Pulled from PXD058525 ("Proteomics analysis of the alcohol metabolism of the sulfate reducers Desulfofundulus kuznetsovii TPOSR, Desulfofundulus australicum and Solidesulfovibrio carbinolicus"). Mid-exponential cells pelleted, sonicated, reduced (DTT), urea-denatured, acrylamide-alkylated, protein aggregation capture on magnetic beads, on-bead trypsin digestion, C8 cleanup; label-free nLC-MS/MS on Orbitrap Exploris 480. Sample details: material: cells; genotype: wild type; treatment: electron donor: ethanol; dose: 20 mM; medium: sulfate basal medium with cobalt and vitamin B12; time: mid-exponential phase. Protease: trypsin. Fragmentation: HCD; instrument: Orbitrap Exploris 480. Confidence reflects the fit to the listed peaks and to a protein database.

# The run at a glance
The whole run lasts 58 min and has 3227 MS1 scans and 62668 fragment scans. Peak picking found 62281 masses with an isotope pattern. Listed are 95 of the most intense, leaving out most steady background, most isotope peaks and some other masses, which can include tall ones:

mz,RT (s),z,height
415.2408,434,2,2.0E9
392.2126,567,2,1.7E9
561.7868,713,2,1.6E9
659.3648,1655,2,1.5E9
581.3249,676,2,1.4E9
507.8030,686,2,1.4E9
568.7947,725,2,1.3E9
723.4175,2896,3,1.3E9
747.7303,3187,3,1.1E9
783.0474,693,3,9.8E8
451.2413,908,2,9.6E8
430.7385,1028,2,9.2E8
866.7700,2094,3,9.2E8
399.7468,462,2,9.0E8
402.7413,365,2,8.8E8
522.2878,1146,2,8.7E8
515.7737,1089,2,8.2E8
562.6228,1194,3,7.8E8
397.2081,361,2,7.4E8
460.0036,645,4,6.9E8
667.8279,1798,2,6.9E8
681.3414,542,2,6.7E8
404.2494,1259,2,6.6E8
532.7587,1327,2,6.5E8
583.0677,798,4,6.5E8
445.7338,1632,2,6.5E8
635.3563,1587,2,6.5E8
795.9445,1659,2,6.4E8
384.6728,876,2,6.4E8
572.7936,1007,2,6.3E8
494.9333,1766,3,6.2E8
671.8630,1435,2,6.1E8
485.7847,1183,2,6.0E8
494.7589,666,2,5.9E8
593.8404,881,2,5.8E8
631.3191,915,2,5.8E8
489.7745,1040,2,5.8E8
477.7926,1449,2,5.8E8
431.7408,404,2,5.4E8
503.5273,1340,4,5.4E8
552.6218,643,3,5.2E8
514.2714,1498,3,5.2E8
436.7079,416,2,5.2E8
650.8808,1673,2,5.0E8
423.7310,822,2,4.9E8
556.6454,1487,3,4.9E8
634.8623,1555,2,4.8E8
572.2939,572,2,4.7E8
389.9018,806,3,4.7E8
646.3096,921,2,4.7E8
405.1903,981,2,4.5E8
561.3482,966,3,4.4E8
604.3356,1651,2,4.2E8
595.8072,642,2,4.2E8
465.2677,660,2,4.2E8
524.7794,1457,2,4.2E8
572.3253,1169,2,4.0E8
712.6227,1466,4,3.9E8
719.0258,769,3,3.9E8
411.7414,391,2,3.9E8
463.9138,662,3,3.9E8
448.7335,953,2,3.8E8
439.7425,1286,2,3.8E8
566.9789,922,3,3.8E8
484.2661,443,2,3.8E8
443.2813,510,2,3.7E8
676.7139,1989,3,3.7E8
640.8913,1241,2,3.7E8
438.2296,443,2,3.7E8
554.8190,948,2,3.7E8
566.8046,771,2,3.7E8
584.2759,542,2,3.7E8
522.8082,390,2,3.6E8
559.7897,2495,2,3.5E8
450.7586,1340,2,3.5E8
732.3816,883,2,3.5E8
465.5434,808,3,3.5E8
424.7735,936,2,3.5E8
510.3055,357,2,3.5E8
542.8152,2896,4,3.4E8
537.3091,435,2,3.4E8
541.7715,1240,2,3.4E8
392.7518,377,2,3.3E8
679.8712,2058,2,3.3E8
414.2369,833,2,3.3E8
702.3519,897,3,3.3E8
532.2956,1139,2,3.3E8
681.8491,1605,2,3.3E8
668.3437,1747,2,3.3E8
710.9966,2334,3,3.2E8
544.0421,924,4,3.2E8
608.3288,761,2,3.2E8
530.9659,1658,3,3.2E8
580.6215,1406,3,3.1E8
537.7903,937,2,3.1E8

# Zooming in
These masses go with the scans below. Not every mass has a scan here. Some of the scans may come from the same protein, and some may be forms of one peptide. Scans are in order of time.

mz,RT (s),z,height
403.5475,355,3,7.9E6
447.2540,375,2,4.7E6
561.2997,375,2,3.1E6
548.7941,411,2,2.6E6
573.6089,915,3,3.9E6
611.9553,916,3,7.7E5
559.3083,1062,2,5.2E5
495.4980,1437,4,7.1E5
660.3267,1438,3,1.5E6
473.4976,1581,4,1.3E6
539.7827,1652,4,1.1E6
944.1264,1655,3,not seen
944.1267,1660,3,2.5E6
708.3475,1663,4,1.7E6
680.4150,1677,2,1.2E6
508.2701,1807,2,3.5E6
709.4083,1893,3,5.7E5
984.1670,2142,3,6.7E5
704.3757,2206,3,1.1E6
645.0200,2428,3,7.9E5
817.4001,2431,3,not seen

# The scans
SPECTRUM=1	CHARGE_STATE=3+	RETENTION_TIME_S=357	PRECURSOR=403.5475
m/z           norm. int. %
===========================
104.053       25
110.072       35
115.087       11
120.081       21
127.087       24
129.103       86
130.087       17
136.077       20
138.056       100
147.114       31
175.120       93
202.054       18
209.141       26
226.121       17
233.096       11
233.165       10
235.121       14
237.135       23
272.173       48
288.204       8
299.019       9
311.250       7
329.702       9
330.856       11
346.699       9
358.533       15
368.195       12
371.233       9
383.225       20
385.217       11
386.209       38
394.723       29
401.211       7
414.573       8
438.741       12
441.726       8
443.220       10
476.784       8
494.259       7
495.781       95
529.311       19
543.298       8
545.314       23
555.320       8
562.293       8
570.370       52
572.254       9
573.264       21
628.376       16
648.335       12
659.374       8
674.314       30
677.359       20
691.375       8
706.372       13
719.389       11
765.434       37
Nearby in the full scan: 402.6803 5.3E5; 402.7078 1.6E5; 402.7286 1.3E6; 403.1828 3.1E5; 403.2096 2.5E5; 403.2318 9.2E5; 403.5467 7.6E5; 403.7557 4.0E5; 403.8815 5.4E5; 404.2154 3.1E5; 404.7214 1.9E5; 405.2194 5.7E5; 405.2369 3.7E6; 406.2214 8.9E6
Ions assigned: 175.120: y1, 272.173: y2, 401.211: y3, 529.311: y4, 628.376: y5, 765.434: y6, 383.225: y6++, 495.781: y8++, 330.856: y8+++, 438.741: y7-NH3++, 719.389: internal PQHVKE, 104.053: immonium M, 110.072: immonium H
Best candidate: AM[Oxidation]PQHVKEPR (confidence 99%)

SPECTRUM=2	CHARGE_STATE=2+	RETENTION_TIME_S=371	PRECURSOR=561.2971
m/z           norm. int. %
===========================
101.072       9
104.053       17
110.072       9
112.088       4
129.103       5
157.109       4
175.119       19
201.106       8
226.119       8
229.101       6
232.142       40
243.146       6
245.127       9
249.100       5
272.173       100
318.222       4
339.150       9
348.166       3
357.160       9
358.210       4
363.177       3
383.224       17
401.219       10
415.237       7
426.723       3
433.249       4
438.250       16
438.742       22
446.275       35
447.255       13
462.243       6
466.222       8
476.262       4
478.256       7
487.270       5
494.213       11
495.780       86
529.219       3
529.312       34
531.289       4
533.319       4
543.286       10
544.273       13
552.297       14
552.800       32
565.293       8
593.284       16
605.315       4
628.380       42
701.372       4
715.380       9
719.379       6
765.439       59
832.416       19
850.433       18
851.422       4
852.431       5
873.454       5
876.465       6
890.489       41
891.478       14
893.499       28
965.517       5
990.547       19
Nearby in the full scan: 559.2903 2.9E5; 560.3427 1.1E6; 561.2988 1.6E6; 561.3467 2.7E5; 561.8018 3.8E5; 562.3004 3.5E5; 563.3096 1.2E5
Relative to scan 1, the neutral mass is about 87.04 Da lighter. Shared peaks include that scan's y1, y2, y3, y4, y5, y6, y6++ and y8++.
Ions assigned: 175.119: y1, 272.173: y2, 401.219: y3, 529.312: y4, 628.380: y5, 765.439: y6, 383.224: y6++, 893.499: y7, 447.255: y7++, 990.547: y8, 495.780: y8++, 229.101: b2, 357.160: b3, 494.213: b4, 593.284: b5, 850.433: b7, 157.109: y1-H2O, 876.465: y7-NH3, 438.250: y7-H2O++, 438.742: y7-NH3++, 487.270: y8-NH3++, 339.150: b3-H2O, 832.416: b7-H2O, 201.106: a2, 466.222: a4, 565.293: a5, 552.297: prec-H2O++, 226.119: internal PQ, 363.177: internal PQH, 101.072: immonium Q, 104.053: immonium M, 110.072: immonium H, 112.088: immonium R-NH3
Best candidate: MPQHVKEPR (confidence 90%)

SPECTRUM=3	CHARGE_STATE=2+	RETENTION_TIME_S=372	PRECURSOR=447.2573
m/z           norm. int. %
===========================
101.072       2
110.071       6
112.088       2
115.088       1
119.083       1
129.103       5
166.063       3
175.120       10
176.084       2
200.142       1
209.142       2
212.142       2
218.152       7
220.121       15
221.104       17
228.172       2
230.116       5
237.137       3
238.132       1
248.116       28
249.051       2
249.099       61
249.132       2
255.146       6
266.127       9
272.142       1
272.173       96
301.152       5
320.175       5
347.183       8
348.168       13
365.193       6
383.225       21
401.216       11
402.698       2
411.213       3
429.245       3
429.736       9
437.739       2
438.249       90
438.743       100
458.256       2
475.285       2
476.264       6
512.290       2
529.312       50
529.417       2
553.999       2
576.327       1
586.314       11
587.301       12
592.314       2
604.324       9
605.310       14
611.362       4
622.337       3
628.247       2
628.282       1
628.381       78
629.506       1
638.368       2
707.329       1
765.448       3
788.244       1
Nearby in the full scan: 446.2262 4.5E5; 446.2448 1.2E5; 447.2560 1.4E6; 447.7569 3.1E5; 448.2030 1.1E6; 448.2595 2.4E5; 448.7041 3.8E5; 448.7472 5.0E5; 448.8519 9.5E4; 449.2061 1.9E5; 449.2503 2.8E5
Against scan 2, this peptide measures about 228.08 Da lighter. The two peak together, so the shorter may have broken off the longer in the ion source. The peaks in common include that scan's y1, y2, y3, y4, y5, y6 and y6++. Shifted by that mass: that scan's b4 to 266.127 (b2 here).
Ions assigned: 175.120: y1, 272.173: y2, 401.216: y3, 529.312: y4, 628.381: y5, 765.448: y6, 383.225: y6++, 266.127: b2, 365.193: b3, 622.337: b5, 255.146: y2-NH3, 512.290: y4-NH3, 248.116: b2-H2O, 249.099: b2-NH3, 347.183: b3-H2O, 348.168: b3-NH3, 475.285: b4-H2O, 476.264: b4-NH3, 604.324: b5-H2O, 605.310: b5-NH3, 101.072: a1, 238.132: a2, 438.249: prec-H2O++, 438.743: prec-NH3++, 209.142: internal HV-CO, 228.172: internal VK, 237.137: internal HV, 110.071: immonium H, 112.088: immonium R-NH3
Best candidate: QHVKEPR (confidence 90%)

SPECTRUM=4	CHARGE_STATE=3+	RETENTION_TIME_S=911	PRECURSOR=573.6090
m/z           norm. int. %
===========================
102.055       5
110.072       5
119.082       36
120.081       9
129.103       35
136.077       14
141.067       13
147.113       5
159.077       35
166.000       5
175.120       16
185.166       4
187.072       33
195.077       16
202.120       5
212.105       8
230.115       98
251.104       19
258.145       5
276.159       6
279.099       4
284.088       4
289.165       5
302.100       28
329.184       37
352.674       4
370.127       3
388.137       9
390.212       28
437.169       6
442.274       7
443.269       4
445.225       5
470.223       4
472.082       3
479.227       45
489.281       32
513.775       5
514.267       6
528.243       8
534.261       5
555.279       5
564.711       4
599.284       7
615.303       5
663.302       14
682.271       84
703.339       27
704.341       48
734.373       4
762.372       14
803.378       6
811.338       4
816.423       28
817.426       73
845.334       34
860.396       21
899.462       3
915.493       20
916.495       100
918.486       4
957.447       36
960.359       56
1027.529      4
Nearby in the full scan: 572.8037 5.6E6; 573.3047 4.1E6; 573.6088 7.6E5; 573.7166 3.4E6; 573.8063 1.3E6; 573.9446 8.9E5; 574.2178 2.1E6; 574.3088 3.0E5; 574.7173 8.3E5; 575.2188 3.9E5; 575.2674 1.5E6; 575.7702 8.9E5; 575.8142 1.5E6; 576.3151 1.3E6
Ions assigned: 147.113: y1, 276.159: y2, 528.243: y4, 599.284: y5, 803.378: y7, 860.396: y8, 957.447: y9, 479.227: y9++, 534.261: b4, 663.302: b5, 762.372: b6, 129.103: y1-H2O, 258.145: y2-H2O, 470.223: y9-H2O++, 734.373: a6, 102.055: immonium E, 110.072: immonium H, 120.081: immonium F
Best candidate: FKEEEVPGGFAHDEK (confidence 99%)

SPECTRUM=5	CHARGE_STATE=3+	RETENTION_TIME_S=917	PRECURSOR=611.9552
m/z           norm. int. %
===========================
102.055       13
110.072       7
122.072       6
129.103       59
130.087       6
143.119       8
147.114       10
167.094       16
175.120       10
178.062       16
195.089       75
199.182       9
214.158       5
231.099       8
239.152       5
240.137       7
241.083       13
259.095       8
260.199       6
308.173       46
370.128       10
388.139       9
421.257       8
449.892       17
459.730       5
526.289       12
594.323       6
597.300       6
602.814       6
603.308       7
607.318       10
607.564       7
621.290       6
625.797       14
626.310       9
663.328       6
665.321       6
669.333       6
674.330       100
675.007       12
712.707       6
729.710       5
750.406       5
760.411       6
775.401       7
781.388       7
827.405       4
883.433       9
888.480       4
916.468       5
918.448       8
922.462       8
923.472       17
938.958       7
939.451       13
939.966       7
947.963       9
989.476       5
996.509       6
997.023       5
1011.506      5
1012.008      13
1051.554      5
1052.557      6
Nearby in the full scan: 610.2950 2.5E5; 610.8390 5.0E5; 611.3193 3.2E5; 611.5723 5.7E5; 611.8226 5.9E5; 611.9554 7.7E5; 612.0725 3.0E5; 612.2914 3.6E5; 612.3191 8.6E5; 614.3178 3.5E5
Ions assigned: 175.120: y1, 781.388: y6, 918.448: y7, 459.730: y7++, 989.476: y8, 597.300: y10++, 625.797: y11++, 674.330: y12++, 259.095: b2, 388.139: b3, 665.321: y12-H2O++, 241.083: b2-H2O, 370.128: b3-H2O, 102.055: a1, 231.099: a2, 110.072: immonium H
Best candidate: EEEVPGGFAHDEKAYR (confidence 99%)

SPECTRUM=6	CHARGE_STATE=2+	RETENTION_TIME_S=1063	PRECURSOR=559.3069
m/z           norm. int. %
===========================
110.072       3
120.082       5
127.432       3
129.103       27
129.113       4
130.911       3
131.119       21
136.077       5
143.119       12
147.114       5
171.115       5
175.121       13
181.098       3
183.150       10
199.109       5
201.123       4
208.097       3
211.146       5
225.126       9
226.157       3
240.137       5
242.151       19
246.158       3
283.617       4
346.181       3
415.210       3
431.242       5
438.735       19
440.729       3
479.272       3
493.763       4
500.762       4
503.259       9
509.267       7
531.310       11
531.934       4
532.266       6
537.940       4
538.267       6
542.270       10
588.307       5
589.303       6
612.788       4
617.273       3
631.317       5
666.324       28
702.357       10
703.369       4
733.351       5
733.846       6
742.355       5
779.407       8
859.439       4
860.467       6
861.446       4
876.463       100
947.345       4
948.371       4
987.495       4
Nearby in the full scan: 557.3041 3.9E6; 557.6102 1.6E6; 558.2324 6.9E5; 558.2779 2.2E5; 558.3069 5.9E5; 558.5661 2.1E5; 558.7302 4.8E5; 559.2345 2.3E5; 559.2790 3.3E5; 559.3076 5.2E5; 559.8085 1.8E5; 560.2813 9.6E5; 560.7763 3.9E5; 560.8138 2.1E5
Ions assigned: 175.121: y1, 246.158: y2, 503.259: y4, 666.324: y5, 779.407: y6, 876.463: y7, 438.735: y7++, 242.151: b2, 859.439: y7-NH3, 987.495: y8-NH3, 493.763: y8-H2O++, 225.126: b2-NH3, 183.150: internal PL-CO, 211.146: internal PL, 129.113: immonium R, 136.077: immonium Y
Best candidate: IQPLYEQAR (confidence 99%)

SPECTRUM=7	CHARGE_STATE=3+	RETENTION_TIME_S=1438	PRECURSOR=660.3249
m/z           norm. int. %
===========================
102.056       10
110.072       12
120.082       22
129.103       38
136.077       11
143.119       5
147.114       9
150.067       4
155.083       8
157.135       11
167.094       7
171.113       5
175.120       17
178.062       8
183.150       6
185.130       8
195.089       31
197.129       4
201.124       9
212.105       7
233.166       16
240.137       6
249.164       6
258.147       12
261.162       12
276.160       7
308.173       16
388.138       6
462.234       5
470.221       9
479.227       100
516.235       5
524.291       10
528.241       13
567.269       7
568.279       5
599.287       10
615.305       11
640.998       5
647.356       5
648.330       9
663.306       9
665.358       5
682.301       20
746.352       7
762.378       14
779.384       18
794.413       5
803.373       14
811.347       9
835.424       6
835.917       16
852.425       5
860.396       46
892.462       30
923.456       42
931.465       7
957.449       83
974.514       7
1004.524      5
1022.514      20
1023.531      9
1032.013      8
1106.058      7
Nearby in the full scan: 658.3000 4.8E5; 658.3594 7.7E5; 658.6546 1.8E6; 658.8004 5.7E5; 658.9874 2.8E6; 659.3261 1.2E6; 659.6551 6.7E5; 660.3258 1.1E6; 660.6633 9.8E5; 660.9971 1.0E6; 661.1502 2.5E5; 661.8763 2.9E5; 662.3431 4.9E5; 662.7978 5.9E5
Against scan 4, this peptide measures about 260.15 Da heavier. Recurring here: scan 4's y1, y2, y4, y5, y7, y8, y9 and y9++. Moved by the same mass: that scan's b4 to 794.413 (b6 here), b5 to 923.456 (b7 here).
Ions assigned: 147.114: y1, 276.160: y2, 528.241: y4, 599.287: y5, 746.352: y6, 803.373: y7, 860.396: y8, 957.449: y9, 479.227: y9++, 261.162: b2, 794.413: b6, 923.456: b7, 462.234: b7++, 129.103: y1-H2O, 258.147: y2-H2O, 470.221: y9-H2O++, 647.356: b5-H2O, 1004.524: b8-H2O, 233.166: a2, 155.083: internal PG, 197.129: internal VP, 212.105: internal PGG, 388.138: internal EEE, 516.235: internal KEEE, 567.269: internal PGGFAH, 102.056: immonium E, 110.072: immonium H, 120.082: immonium F
Best candidate: IFFKEEEVPGGFAHDEK (confidence 99%)

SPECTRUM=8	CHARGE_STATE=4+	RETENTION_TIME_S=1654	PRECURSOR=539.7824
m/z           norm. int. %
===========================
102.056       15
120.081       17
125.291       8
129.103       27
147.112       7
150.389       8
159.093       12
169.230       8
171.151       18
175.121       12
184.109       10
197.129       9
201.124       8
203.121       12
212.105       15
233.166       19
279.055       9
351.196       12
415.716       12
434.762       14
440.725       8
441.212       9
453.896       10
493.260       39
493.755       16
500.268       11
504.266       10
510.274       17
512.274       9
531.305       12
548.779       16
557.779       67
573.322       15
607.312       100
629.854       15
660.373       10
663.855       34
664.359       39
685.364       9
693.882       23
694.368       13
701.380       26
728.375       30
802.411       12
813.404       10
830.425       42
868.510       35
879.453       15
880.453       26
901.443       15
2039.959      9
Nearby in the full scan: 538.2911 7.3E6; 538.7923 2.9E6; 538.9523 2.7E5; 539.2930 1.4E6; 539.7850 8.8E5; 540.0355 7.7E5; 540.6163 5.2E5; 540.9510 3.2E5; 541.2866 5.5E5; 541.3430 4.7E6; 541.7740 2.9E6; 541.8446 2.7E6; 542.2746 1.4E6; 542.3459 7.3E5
Ions assigned: 175.121: y1, 493.260: y8++, 557.779: y9++, 607.312: y10++, 663.855: y11++, 728.375: y12++, 201.124: b3++, 573.322: b5, 701.380: b6, 351.196: b6++, 830.425: b7, 415.716: b7++, 548.779: y9-H2O++, 813.404: b7-NH3, 102.056: immonium E, 120.081: immonium F, 664.359: y11++ isotope
Best candidate: FRPTAQEIVEVMTEHGRR (confidence 90%)

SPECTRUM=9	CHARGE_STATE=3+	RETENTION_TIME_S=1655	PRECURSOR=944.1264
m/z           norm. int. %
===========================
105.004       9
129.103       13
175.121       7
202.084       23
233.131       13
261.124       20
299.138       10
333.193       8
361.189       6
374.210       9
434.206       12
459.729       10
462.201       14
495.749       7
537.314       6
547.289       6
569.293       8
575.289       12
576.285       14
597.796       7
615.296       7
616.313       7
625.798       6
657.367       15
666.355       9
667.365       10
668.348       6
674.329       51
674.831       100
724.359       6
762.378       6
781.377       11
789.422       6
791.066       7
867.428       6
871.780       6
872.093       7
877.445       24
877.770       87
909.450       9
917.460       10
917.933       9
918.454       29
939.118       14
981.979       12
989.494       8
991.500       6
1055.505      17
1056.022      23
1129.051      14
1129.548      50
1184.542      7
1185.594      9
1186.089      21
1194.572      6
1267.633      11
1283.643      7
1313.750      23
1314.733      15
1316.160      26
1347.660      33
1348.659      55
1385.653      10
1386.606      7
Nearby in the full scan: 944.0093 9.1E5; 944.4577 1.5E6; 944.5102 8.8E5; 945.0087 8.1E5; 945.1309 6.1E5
Compared with scan 5, this peptide measures about 996.51 Da heavier. Recurring here: that scan's y1, y6, y7, y7++, y8, y11++ and y12++.
Ions assigned: 175.121: y1, 537.314: y4, 666.355: y5, 781.377: y6, 918.454: y7, 459.729: y7++, 989.494: y8, 625.798: y11++, 1347.660: y12, 674.329: y12++, 202.084: b2, 299.138: b3, 462.201: b4, 575.289: b5, 434.206: a4, 547.289: a5, 374.210: internal PYI, 668.348: internal PYIFF
Best candidate: SNPYIFFKEEEVPGGFAHDEKAYR (confidence 99%)

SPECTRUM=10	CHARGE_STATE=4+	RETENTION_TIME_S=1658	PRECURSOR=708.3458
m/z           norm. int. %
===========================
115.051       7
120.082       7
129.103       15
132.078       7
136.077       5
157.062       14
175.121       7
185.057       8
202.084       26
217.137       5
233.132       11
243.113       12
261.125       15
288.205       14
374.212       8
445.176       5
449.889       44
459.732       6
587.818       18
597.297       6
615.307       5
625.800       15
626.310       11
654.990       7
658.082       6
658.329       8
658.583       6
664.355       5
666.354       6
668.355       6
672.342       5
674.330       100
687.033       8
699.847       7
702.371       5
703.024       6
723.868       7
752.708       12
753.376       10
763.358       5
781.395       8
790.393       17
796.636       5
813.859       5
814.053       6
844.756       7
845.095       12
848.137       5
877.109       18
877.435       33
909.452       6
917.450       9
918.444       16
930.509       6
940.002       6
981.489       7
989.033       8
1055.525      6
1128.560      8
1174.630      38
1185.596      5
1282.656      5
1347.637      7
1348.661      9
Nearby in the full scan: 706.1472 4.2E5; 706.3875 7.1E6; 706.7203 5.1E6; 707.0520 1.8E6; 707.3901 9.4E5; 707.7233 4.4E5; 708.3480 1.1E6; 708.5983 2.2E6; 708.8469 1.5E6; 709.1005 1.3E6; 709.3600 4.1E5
Same neutral mass as scan 9, in a different charge state and at about the same time. Recurring here: scan 9's y1, y5, y6, y7, y7++, y11++, y12 and y12++.
Ions assigned: 175.121: y1, 666.354: y5, 781.395: y6, 918.444: y7, 459.732: y7++, 597.297: y10++, 625.800: y11++, 1347.637: y12, 674.330: y12++, 449.889: y12+++, 723.868: y13++, 917.450: y16++, 981.489: y17++, 1128.560: y19++, 752.708: y19+++, 790.393: y20+++, 844.756: y21+++, 877.109: y22+++, 658.082: y22++++, 202.084: b2, 185.057: b2-NH3, 445.176: b4-NH3, 115.051: internal GG, 233.132: internal PY-CO, 261.125: internal PY, 374.212: internal PYI, 668.355: internal PYIFF, 120.082: immonium F, 136.077: immonium Y, 658.329: y22++++ isotope, 658.583: y22++++ 2nd isotope, 845.095: y21+++ isotope
Best candidate: SNPYIFFKEEEVPGGFAHDEKAYR (confidence 99%)

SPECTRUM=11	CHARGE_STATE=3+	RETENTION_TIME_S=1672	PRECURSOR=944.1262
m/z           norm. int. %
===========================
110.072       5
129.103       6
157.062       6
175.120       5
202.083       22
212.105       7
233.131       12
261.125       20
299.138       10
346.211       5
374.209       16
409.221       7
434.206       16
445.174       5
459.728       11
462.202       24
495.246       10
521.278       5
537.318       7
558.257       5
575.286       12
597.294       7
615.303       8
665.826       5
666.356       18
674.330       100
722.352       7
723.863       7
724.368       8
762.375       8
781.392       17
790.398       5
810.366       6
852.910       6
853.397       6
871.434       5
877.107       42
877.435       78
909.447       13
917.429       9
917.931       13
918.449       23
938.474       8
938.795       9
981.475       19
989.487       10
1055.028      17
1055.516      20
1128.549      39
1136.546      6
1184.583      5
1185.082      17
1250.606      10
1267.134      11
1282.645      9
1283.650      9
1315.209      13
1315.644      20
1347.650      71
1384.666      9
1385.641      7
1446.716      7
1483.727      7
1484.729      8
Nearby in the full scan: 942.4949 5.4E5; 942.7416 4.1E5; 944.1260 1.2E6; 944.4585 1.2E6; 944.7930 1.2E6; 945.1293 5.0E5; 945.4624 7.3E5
The same precursor as scan 9 and at about the same time. Shared peaks include scan 9's y4, y5, y6, y7, y7++, y8, y12 and y12++.
Ions assigned: 175.120: y1, 409.221: y3, 537.318: y4, 666.356: y5, 781.392: y6, 918.449: y7, 459.728: y7++, 989.487: y8, 495.246: y8++, 1136.546: y9, 597.294: y10++, 1250.606: y11, 1347.650: y12, 674.330: y12++, 1446.716: y13, 723.863: y13++, 852.910: y15++, 917.429: y16++, 981.475: y17++, 1055.028: y18++, 1128.549: y19++, 1185.082: y20++, 877.107: y22+++, 202.083: b2, 299.138: b3, 462.202: b4, 575.286: b5, 722.352: b6, 1384.666: b11, 1483.727: b12, 665.826: y12-NH3++, 445.174: b4-NH3, 558.257: b5-NH3, 434.206: a4, 212.105: internal NP, 233.131: internal PY-CO, 261.125: internal PY, 374.209: internal PYI, 521.278: internal PYIF, 110.072: immonium H, 724.368: y13++ isotope, 877.435: y22+++ isotope, 917.931: y16++ isotope, 1484.729: b12 isotope
Best candidate: SNPYIFFKEEEVPGGFAHDEKAYR (confidence 99%)

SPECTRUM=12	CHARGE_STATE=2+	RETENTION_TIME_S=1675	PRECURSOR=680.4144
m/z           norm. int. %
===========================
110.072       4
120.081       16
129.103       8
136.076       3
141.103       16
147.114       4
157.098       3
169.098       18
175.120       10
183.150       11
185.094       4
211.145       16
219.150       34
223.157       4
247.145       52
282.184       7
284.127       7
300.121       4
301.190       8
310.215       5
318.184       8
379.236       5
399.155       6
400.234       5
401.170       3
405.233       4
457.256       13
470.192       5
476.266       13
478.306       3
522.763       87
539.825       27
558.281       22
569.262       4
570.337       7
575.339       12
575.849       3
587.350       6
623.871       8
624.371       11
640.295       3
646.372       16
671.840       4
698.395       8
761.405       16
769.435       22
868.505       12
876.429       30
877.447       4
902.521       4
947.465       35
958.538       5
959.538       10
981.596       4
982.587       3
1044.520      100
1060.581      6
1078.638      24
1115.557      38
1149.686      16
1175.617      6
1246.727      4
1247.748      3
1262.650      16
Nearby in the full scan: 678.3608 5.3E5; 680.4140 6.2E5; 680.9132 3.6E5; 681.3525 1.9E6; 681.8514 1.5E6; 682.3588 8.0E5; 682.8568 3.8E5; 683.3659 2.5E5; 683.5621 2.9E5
Ions assigned: 175.120: y1, 400.234: y4, 457.256: y5, 570.337: y6, 698.395: y7, 769.435: y8, 868.505: y9, 981.596: y10, 1078.638: y11, 539.825: y11++, 1149.686: y12, 575.339: y12++, 1246.727: y13, 623.871: y13++, 211.145: b2, 282.184: b3, 379.236: b4, 183.150: a2, 310.215: internal PLV, 478.306: internal PAPLV, 624.371: y13++ isotope
Best candidate: IPAPLVAQLGPAGR (confidence 99%)
Another precursor seems to contribute: VFAPADDAVAVMR (2+), giving 247.145: b2, 318.184: b3, 405.233: y3, 476.266: y4, 646.372: y6, 761.405: y7, 876.429: y8, 947.465: y9, 1044.520: y10, 1115.557: y11

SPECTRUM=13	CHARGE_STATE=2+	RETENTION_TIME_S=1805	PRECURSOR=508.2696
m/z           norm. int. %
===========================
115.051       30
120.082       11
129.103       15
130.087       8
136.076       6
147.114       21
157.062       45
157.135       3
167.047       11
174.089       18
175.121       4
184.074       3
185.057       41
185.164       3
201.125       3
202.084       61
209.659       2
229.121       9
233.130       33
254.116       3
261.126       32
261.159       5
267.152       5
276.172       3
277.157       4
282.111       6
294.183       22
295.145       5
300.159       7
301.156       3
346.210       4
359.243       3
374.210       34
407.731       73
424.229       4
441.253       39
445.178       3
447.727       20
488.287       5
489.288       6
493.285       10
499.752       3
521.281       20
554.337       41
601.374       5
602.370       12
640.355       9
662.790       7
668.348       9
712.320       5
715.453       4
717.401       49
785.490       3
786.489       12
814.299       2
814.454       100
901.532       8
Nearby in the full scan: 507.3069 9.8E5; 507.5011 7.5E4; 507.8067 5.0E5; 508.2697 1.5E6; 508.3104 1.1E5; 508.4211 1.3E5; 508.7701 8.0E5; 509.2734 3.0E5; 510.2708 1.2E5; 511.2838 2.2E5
Ions assigned: 147.114: y1, 294.183: y2, 441.253: y3, 554.337: y4, 717.401: y5, 814.454: y6, 407.731: y6++, 202.084: b2, 129.103: y1-H2O, 130.087: y1-NH3, 276.172: y2-H2O, 277.157: y2-NH3, 424.229: y3-NH3, 184.074: b2-H2O, 185.057: b2-NH3, 282.111: b3-NH3, 445.178: b4-NH3, 174.089: a2, 499.752: prec-NH3++, 233.130: internal PY-CO, 261.126: internal PY, 267.152: internal FF-CO, 295.145: internal FF, 374.210: internal PYI, 521.281: internal PYIF, 668.348: internal PYIFF, 120.082: immonium F, 136.076: immonium Y
Best candidate: SNPYIFFK (confidence 99%)
Another precursor seems to contribute: LDALLEIAR (2+), giving 175.121: y1, 229.121: b2, 300.159: b3, 359.243: y3, 488.287: y4, 601.374: y5, 785.490: y7

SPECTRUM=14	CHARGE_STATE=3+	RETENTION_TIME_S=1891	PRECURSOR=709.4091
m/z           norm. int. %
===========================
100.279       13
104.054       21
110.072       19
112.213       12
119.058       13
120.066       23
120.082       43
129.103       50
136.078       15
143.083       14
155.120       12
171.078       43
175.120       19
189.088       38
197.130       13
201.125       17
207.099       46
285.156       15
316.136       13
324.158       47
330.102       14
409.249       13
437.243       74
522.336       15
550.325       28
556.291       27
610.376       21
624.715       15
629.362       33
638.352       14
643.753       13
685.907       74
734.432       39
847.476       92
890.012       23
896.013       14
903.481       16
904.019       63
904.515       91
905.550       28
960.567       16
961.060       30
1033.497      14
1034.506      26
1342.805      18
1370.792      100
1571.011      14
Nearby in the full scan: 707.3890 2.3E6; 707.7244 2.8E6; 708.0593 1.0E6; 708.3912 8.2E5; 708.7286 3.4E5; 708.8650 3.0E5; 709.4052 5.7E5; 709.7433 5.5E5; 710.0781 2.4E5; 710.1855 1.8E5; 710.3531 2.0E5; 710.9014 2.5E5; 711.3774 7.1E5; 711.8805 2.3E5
Ions assigned: 120.066: y1, 207.099: y2, 610.376: b6, 905.550: b9, 629.362: b12++, 1370.792: b13, 685.907: b13++, 734.432: b14++, 847.476: b16++, 904.019: b17++, 960.567: b18++, 189.088: y2-H2O, 1342.805: a13, 197.130: internal PV, 201.125: internal VT, 324.158: internal PPE, 437.243: internal LPPE, 550.325: internal PPELL, 110.072: immonium H, 904.515: b17++ isotope, 961.060: b18++ isotope
Best candidate: RSPVLGPVVTNHLPPELLST (confidence 90%)

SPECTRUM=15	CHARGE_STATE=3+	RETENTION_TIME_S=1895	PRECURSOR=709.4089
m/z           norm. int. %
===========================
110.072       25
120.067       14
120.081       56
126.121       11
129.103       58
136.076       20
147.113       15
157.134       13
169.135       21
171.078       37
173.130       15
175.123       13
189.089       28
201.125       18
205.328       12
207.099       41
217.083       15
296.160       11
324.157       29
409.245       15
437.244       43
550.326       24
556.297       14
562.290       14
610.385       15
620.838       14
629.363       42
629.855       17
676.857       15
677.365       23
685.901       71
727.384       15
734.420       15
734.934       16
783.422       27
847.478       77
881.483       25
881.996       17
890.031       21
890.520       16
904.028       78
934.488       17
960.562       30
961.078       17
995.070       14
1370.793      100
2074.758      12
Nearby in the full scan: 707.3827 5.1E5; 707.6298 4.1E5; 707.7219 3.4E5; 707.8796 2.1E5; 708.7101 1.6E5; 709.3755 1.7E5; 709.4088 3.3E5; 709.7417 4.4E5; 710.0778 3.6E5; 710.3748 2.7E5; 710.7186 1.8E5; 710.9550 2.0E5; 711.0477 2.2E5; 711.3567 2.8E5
The same precursor as scan 14 and at about the same time. Shared peaks include scan 14's b13, b13++, b14++, b16++, b17++, b18++, y1 and y2.
Ions assigned: 120.067: y1, 207.099: y2, 629.363: b12++, 1370.793: b13, 685.901: b13++, 734.420: b14++, 847.478: b16++, 904.028: b17++, 960.562: b18++, 189.089: y2-H2O, 620.838: b12-NH3++, 995.070: b19-H2O++, 173.130: internal VT-CO, 201.125: internal VT, 324.157: internal PPE, 437.244: internal LPPE, 550.326: internal PPELL, 110.072: immonium H
Best candidate: RSPVLGPVVTNHLPPELLST (confidence 90%)

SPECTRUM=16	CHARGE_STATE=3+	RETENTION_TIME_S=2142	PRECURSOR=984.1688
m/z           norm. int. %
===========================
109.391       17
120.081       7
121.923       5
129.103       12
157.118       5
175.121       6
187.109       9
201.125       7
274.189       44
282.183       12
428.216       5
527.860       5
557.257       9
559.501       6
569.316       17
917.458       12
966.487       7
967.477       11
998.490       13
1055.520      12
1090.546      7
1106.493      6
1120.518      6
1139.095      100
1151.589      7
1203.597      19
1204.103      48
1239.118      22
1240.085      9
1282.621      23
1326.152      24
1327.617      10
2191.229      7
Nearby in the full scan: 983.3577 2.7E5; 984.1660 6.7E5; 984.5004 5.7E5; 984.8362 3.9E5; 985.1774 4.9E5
Ions assigned: 175.121: y1, 274.189: y2, 1151.589: y10, 998.490: y16++, 1090.546: y18++, 1139.095: y19++, 1203.597: y20++, 1239.118: y21++, 1282.621: y22++, 1326.152: y23++, 187.109: b2, 282.183: b3-H2O, 201.125: internal SL, 120.081: immonium F, 1204.103: y20++ isotope
Best candidate: VSLSSAEPALYQAYYRPQGYVFADVR (confidence 90%)

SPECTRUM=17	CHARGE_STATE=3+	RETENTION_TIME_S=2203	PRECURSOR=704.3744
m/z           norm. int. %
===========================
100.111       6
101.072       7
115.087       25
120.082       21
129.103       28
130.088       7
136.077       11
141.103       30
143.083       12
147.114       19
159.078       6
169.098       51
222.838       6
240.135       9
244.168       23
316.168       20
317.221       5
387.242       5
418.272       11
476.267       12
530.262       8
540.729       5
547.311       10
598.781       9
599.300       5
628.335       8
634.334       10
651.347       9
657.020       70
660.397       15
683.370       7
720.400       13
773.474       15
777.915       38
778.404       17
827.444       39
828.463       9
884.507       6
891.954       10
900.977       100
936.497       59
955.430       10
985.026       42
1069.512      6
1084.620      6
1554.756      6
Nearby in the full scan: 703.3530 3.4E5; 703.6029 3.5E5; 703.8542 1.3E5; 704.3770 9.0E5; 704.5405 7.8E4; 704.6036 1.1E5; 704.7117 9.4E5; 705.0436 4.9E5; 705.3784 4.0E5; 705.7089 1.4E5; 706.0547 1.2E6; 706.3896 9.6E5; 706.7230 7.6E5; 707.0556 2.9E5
Ions assigned: no assignments
Best candidate: unidentified

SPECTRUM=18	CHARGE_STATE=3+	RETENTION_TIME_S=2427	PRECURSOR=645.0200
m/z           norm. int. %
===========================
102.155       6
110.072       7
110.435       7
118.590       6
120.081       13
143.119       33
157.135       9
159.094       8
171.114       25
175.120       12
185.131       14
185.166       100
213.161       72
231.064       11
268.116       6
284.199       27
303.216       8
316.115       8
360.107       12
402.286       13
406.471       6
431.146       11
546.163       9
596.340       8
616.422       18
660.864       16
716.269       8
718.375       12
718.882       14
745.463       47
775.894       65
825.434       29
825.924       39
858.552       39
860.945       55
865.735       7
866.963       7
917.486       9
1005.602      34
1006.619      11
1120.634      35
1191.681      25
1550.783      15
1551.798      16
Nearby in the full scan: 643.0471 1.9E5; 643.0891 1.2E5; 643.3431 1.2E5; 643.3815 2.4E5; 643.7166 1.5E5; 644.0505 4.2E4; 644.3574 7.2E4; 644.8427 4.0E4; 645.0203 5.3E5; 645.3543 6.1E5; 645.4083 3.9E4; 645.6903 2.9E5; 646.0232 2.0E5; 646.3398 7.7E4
Ions assigned: 175.120: y1, 303.216: y2, 402.286: y3, 616.422: y5, 745.463: y6, 858.552: y7, 1005.602: y8, 1120.634: y9, 1191.681: y10, 596.340: y10++, 660.864: y11++, 718.375: y12++, 1550.783: y13, 775.894: y13++, 825.434: y14++, 860.945: y15++, 917.486: y16++, 213.161: b2, 284.199: b3, 185.166: a2, 143.119: internal AV-CO, 157.135: internal LA-CO, 171.114: internal AV, 185.131: internal LA, 231.064: internal DD, 316.115: internal DEA, 360.107: internal DDE, 431.146: internal DDEA, 120.081: immonium F, 718.882: y12++ isotope, 1551.798: y13 isotope
Best candidate: VLAVDDEADFIETLVKR (confidence 99%)

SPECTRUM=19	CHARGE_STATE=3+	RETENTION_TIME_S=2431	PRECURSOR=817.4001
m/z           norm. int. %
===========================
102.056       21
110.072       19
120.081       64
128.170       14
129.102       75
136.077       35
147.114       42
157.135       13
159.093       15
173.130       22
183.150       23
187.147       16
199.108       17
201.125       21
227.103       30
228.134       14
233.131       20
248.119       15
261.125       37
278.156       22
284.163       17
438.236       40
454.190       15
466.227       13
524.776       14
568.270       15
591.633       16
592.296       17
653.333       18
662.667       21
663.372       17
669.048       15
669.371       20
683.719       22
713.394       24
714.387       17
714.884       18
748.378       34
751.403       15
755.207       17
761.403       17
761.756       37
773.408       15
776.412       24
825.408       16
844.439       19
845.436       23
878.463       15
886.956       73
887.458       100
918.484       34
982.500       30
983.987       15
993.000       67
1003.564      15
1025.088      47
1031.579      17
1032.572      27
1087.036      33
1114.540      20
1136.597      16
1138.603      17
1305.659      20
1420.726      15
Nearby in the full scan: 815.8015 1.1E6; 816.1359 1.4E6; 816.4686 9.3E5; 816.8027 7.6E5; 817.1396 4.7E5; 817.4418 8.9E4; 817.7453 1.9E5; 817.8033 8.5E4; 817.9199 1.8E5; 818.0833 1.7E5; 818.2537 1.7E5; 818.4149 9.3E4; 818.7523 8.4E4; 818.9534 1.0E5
Ions assigned: no assignments
Best candidate: no confident match

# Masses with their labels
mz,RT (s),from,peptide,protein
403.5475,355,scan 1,AM[Oxidation]PQHVKEPR,dsrA
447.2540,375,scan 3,QHVKEPR,dsrA
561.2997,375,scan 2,MPQHVKEPR,dsrA
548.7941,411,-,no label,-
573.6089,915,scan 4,FKEEEVPGGFAHDEK,dsrA
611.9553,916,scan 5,EEEVPGGFAHDEKAYR,dsrA
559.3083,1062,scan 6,IQPLYEQAR,pcm
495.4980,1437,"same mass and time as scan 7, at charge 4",IFFKEEEVPGGFAHDEK,dsrA
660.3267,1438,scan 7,IFFKEEEVPGGFAHDEK,dsrA
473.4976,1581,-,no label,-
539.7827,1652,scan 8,FRPTAQEIVEVMTEHGRR,Radical SAM protein (A0A4P6I310)
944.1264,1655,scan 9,SNPYIFFKEEEVPGGFAHDEKAYR,dsrA
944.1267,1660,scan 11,SNPYIFFKEEEVPGGFAHDEKAYR,dsrA
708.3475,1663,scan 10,SNPYIFFKEEEVPGGFAHDEKAYR,dsrA
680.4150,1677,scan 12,IPAPLVAQLGPAGR,pcm
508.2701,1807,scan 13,SNPYIFFK,dsrA
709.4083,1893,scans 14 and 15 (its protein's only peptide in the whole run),RSPVLGPVVTNHLPPELLST,Histidine phosphatase family protein (A0A4V0YQK5) (rests on one peptide)
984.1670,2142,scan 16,VSLSSAEPALYQAYYRPQGYVFADVR,Radical SAM protein (A0A4P6I310)
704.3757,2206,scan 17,no label,-
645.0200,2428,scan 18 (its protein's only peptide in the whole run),VLAVDDEADFIETLVKR,Two-component system response regulator (A0A4V0YR29) (rests on one peptide)
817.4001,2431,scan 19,no label,-

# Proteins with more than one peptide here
- Scans 1, 2, 3, 4, 5, 7, 9, 10, 11 and 13: 8 peptides of Dissimilatory-type sulfite reductase subunit alpha (dsrA, A0A4P6I528, Solidesulfovibrio carbinolicus). These scans cover residues 399-432 of its 437 residues.
- Scans 6 and 12: 2 peptides of Protein-L-isoaspartate O-methyltransferase (pcm, A0A4P6HKB8, Solidesulfovibrio carbinolicus). These scans cover residues 115-123 and 163-176 of its 222 residues.
- Scans 8 and 16: 2 peptides of Radical SAM protein (C3Y92_13865, A0A4P6I310, Solidesulfovibrio carbinolicus). These scans cover residues 217-234 and 298-323 of its 436 residues.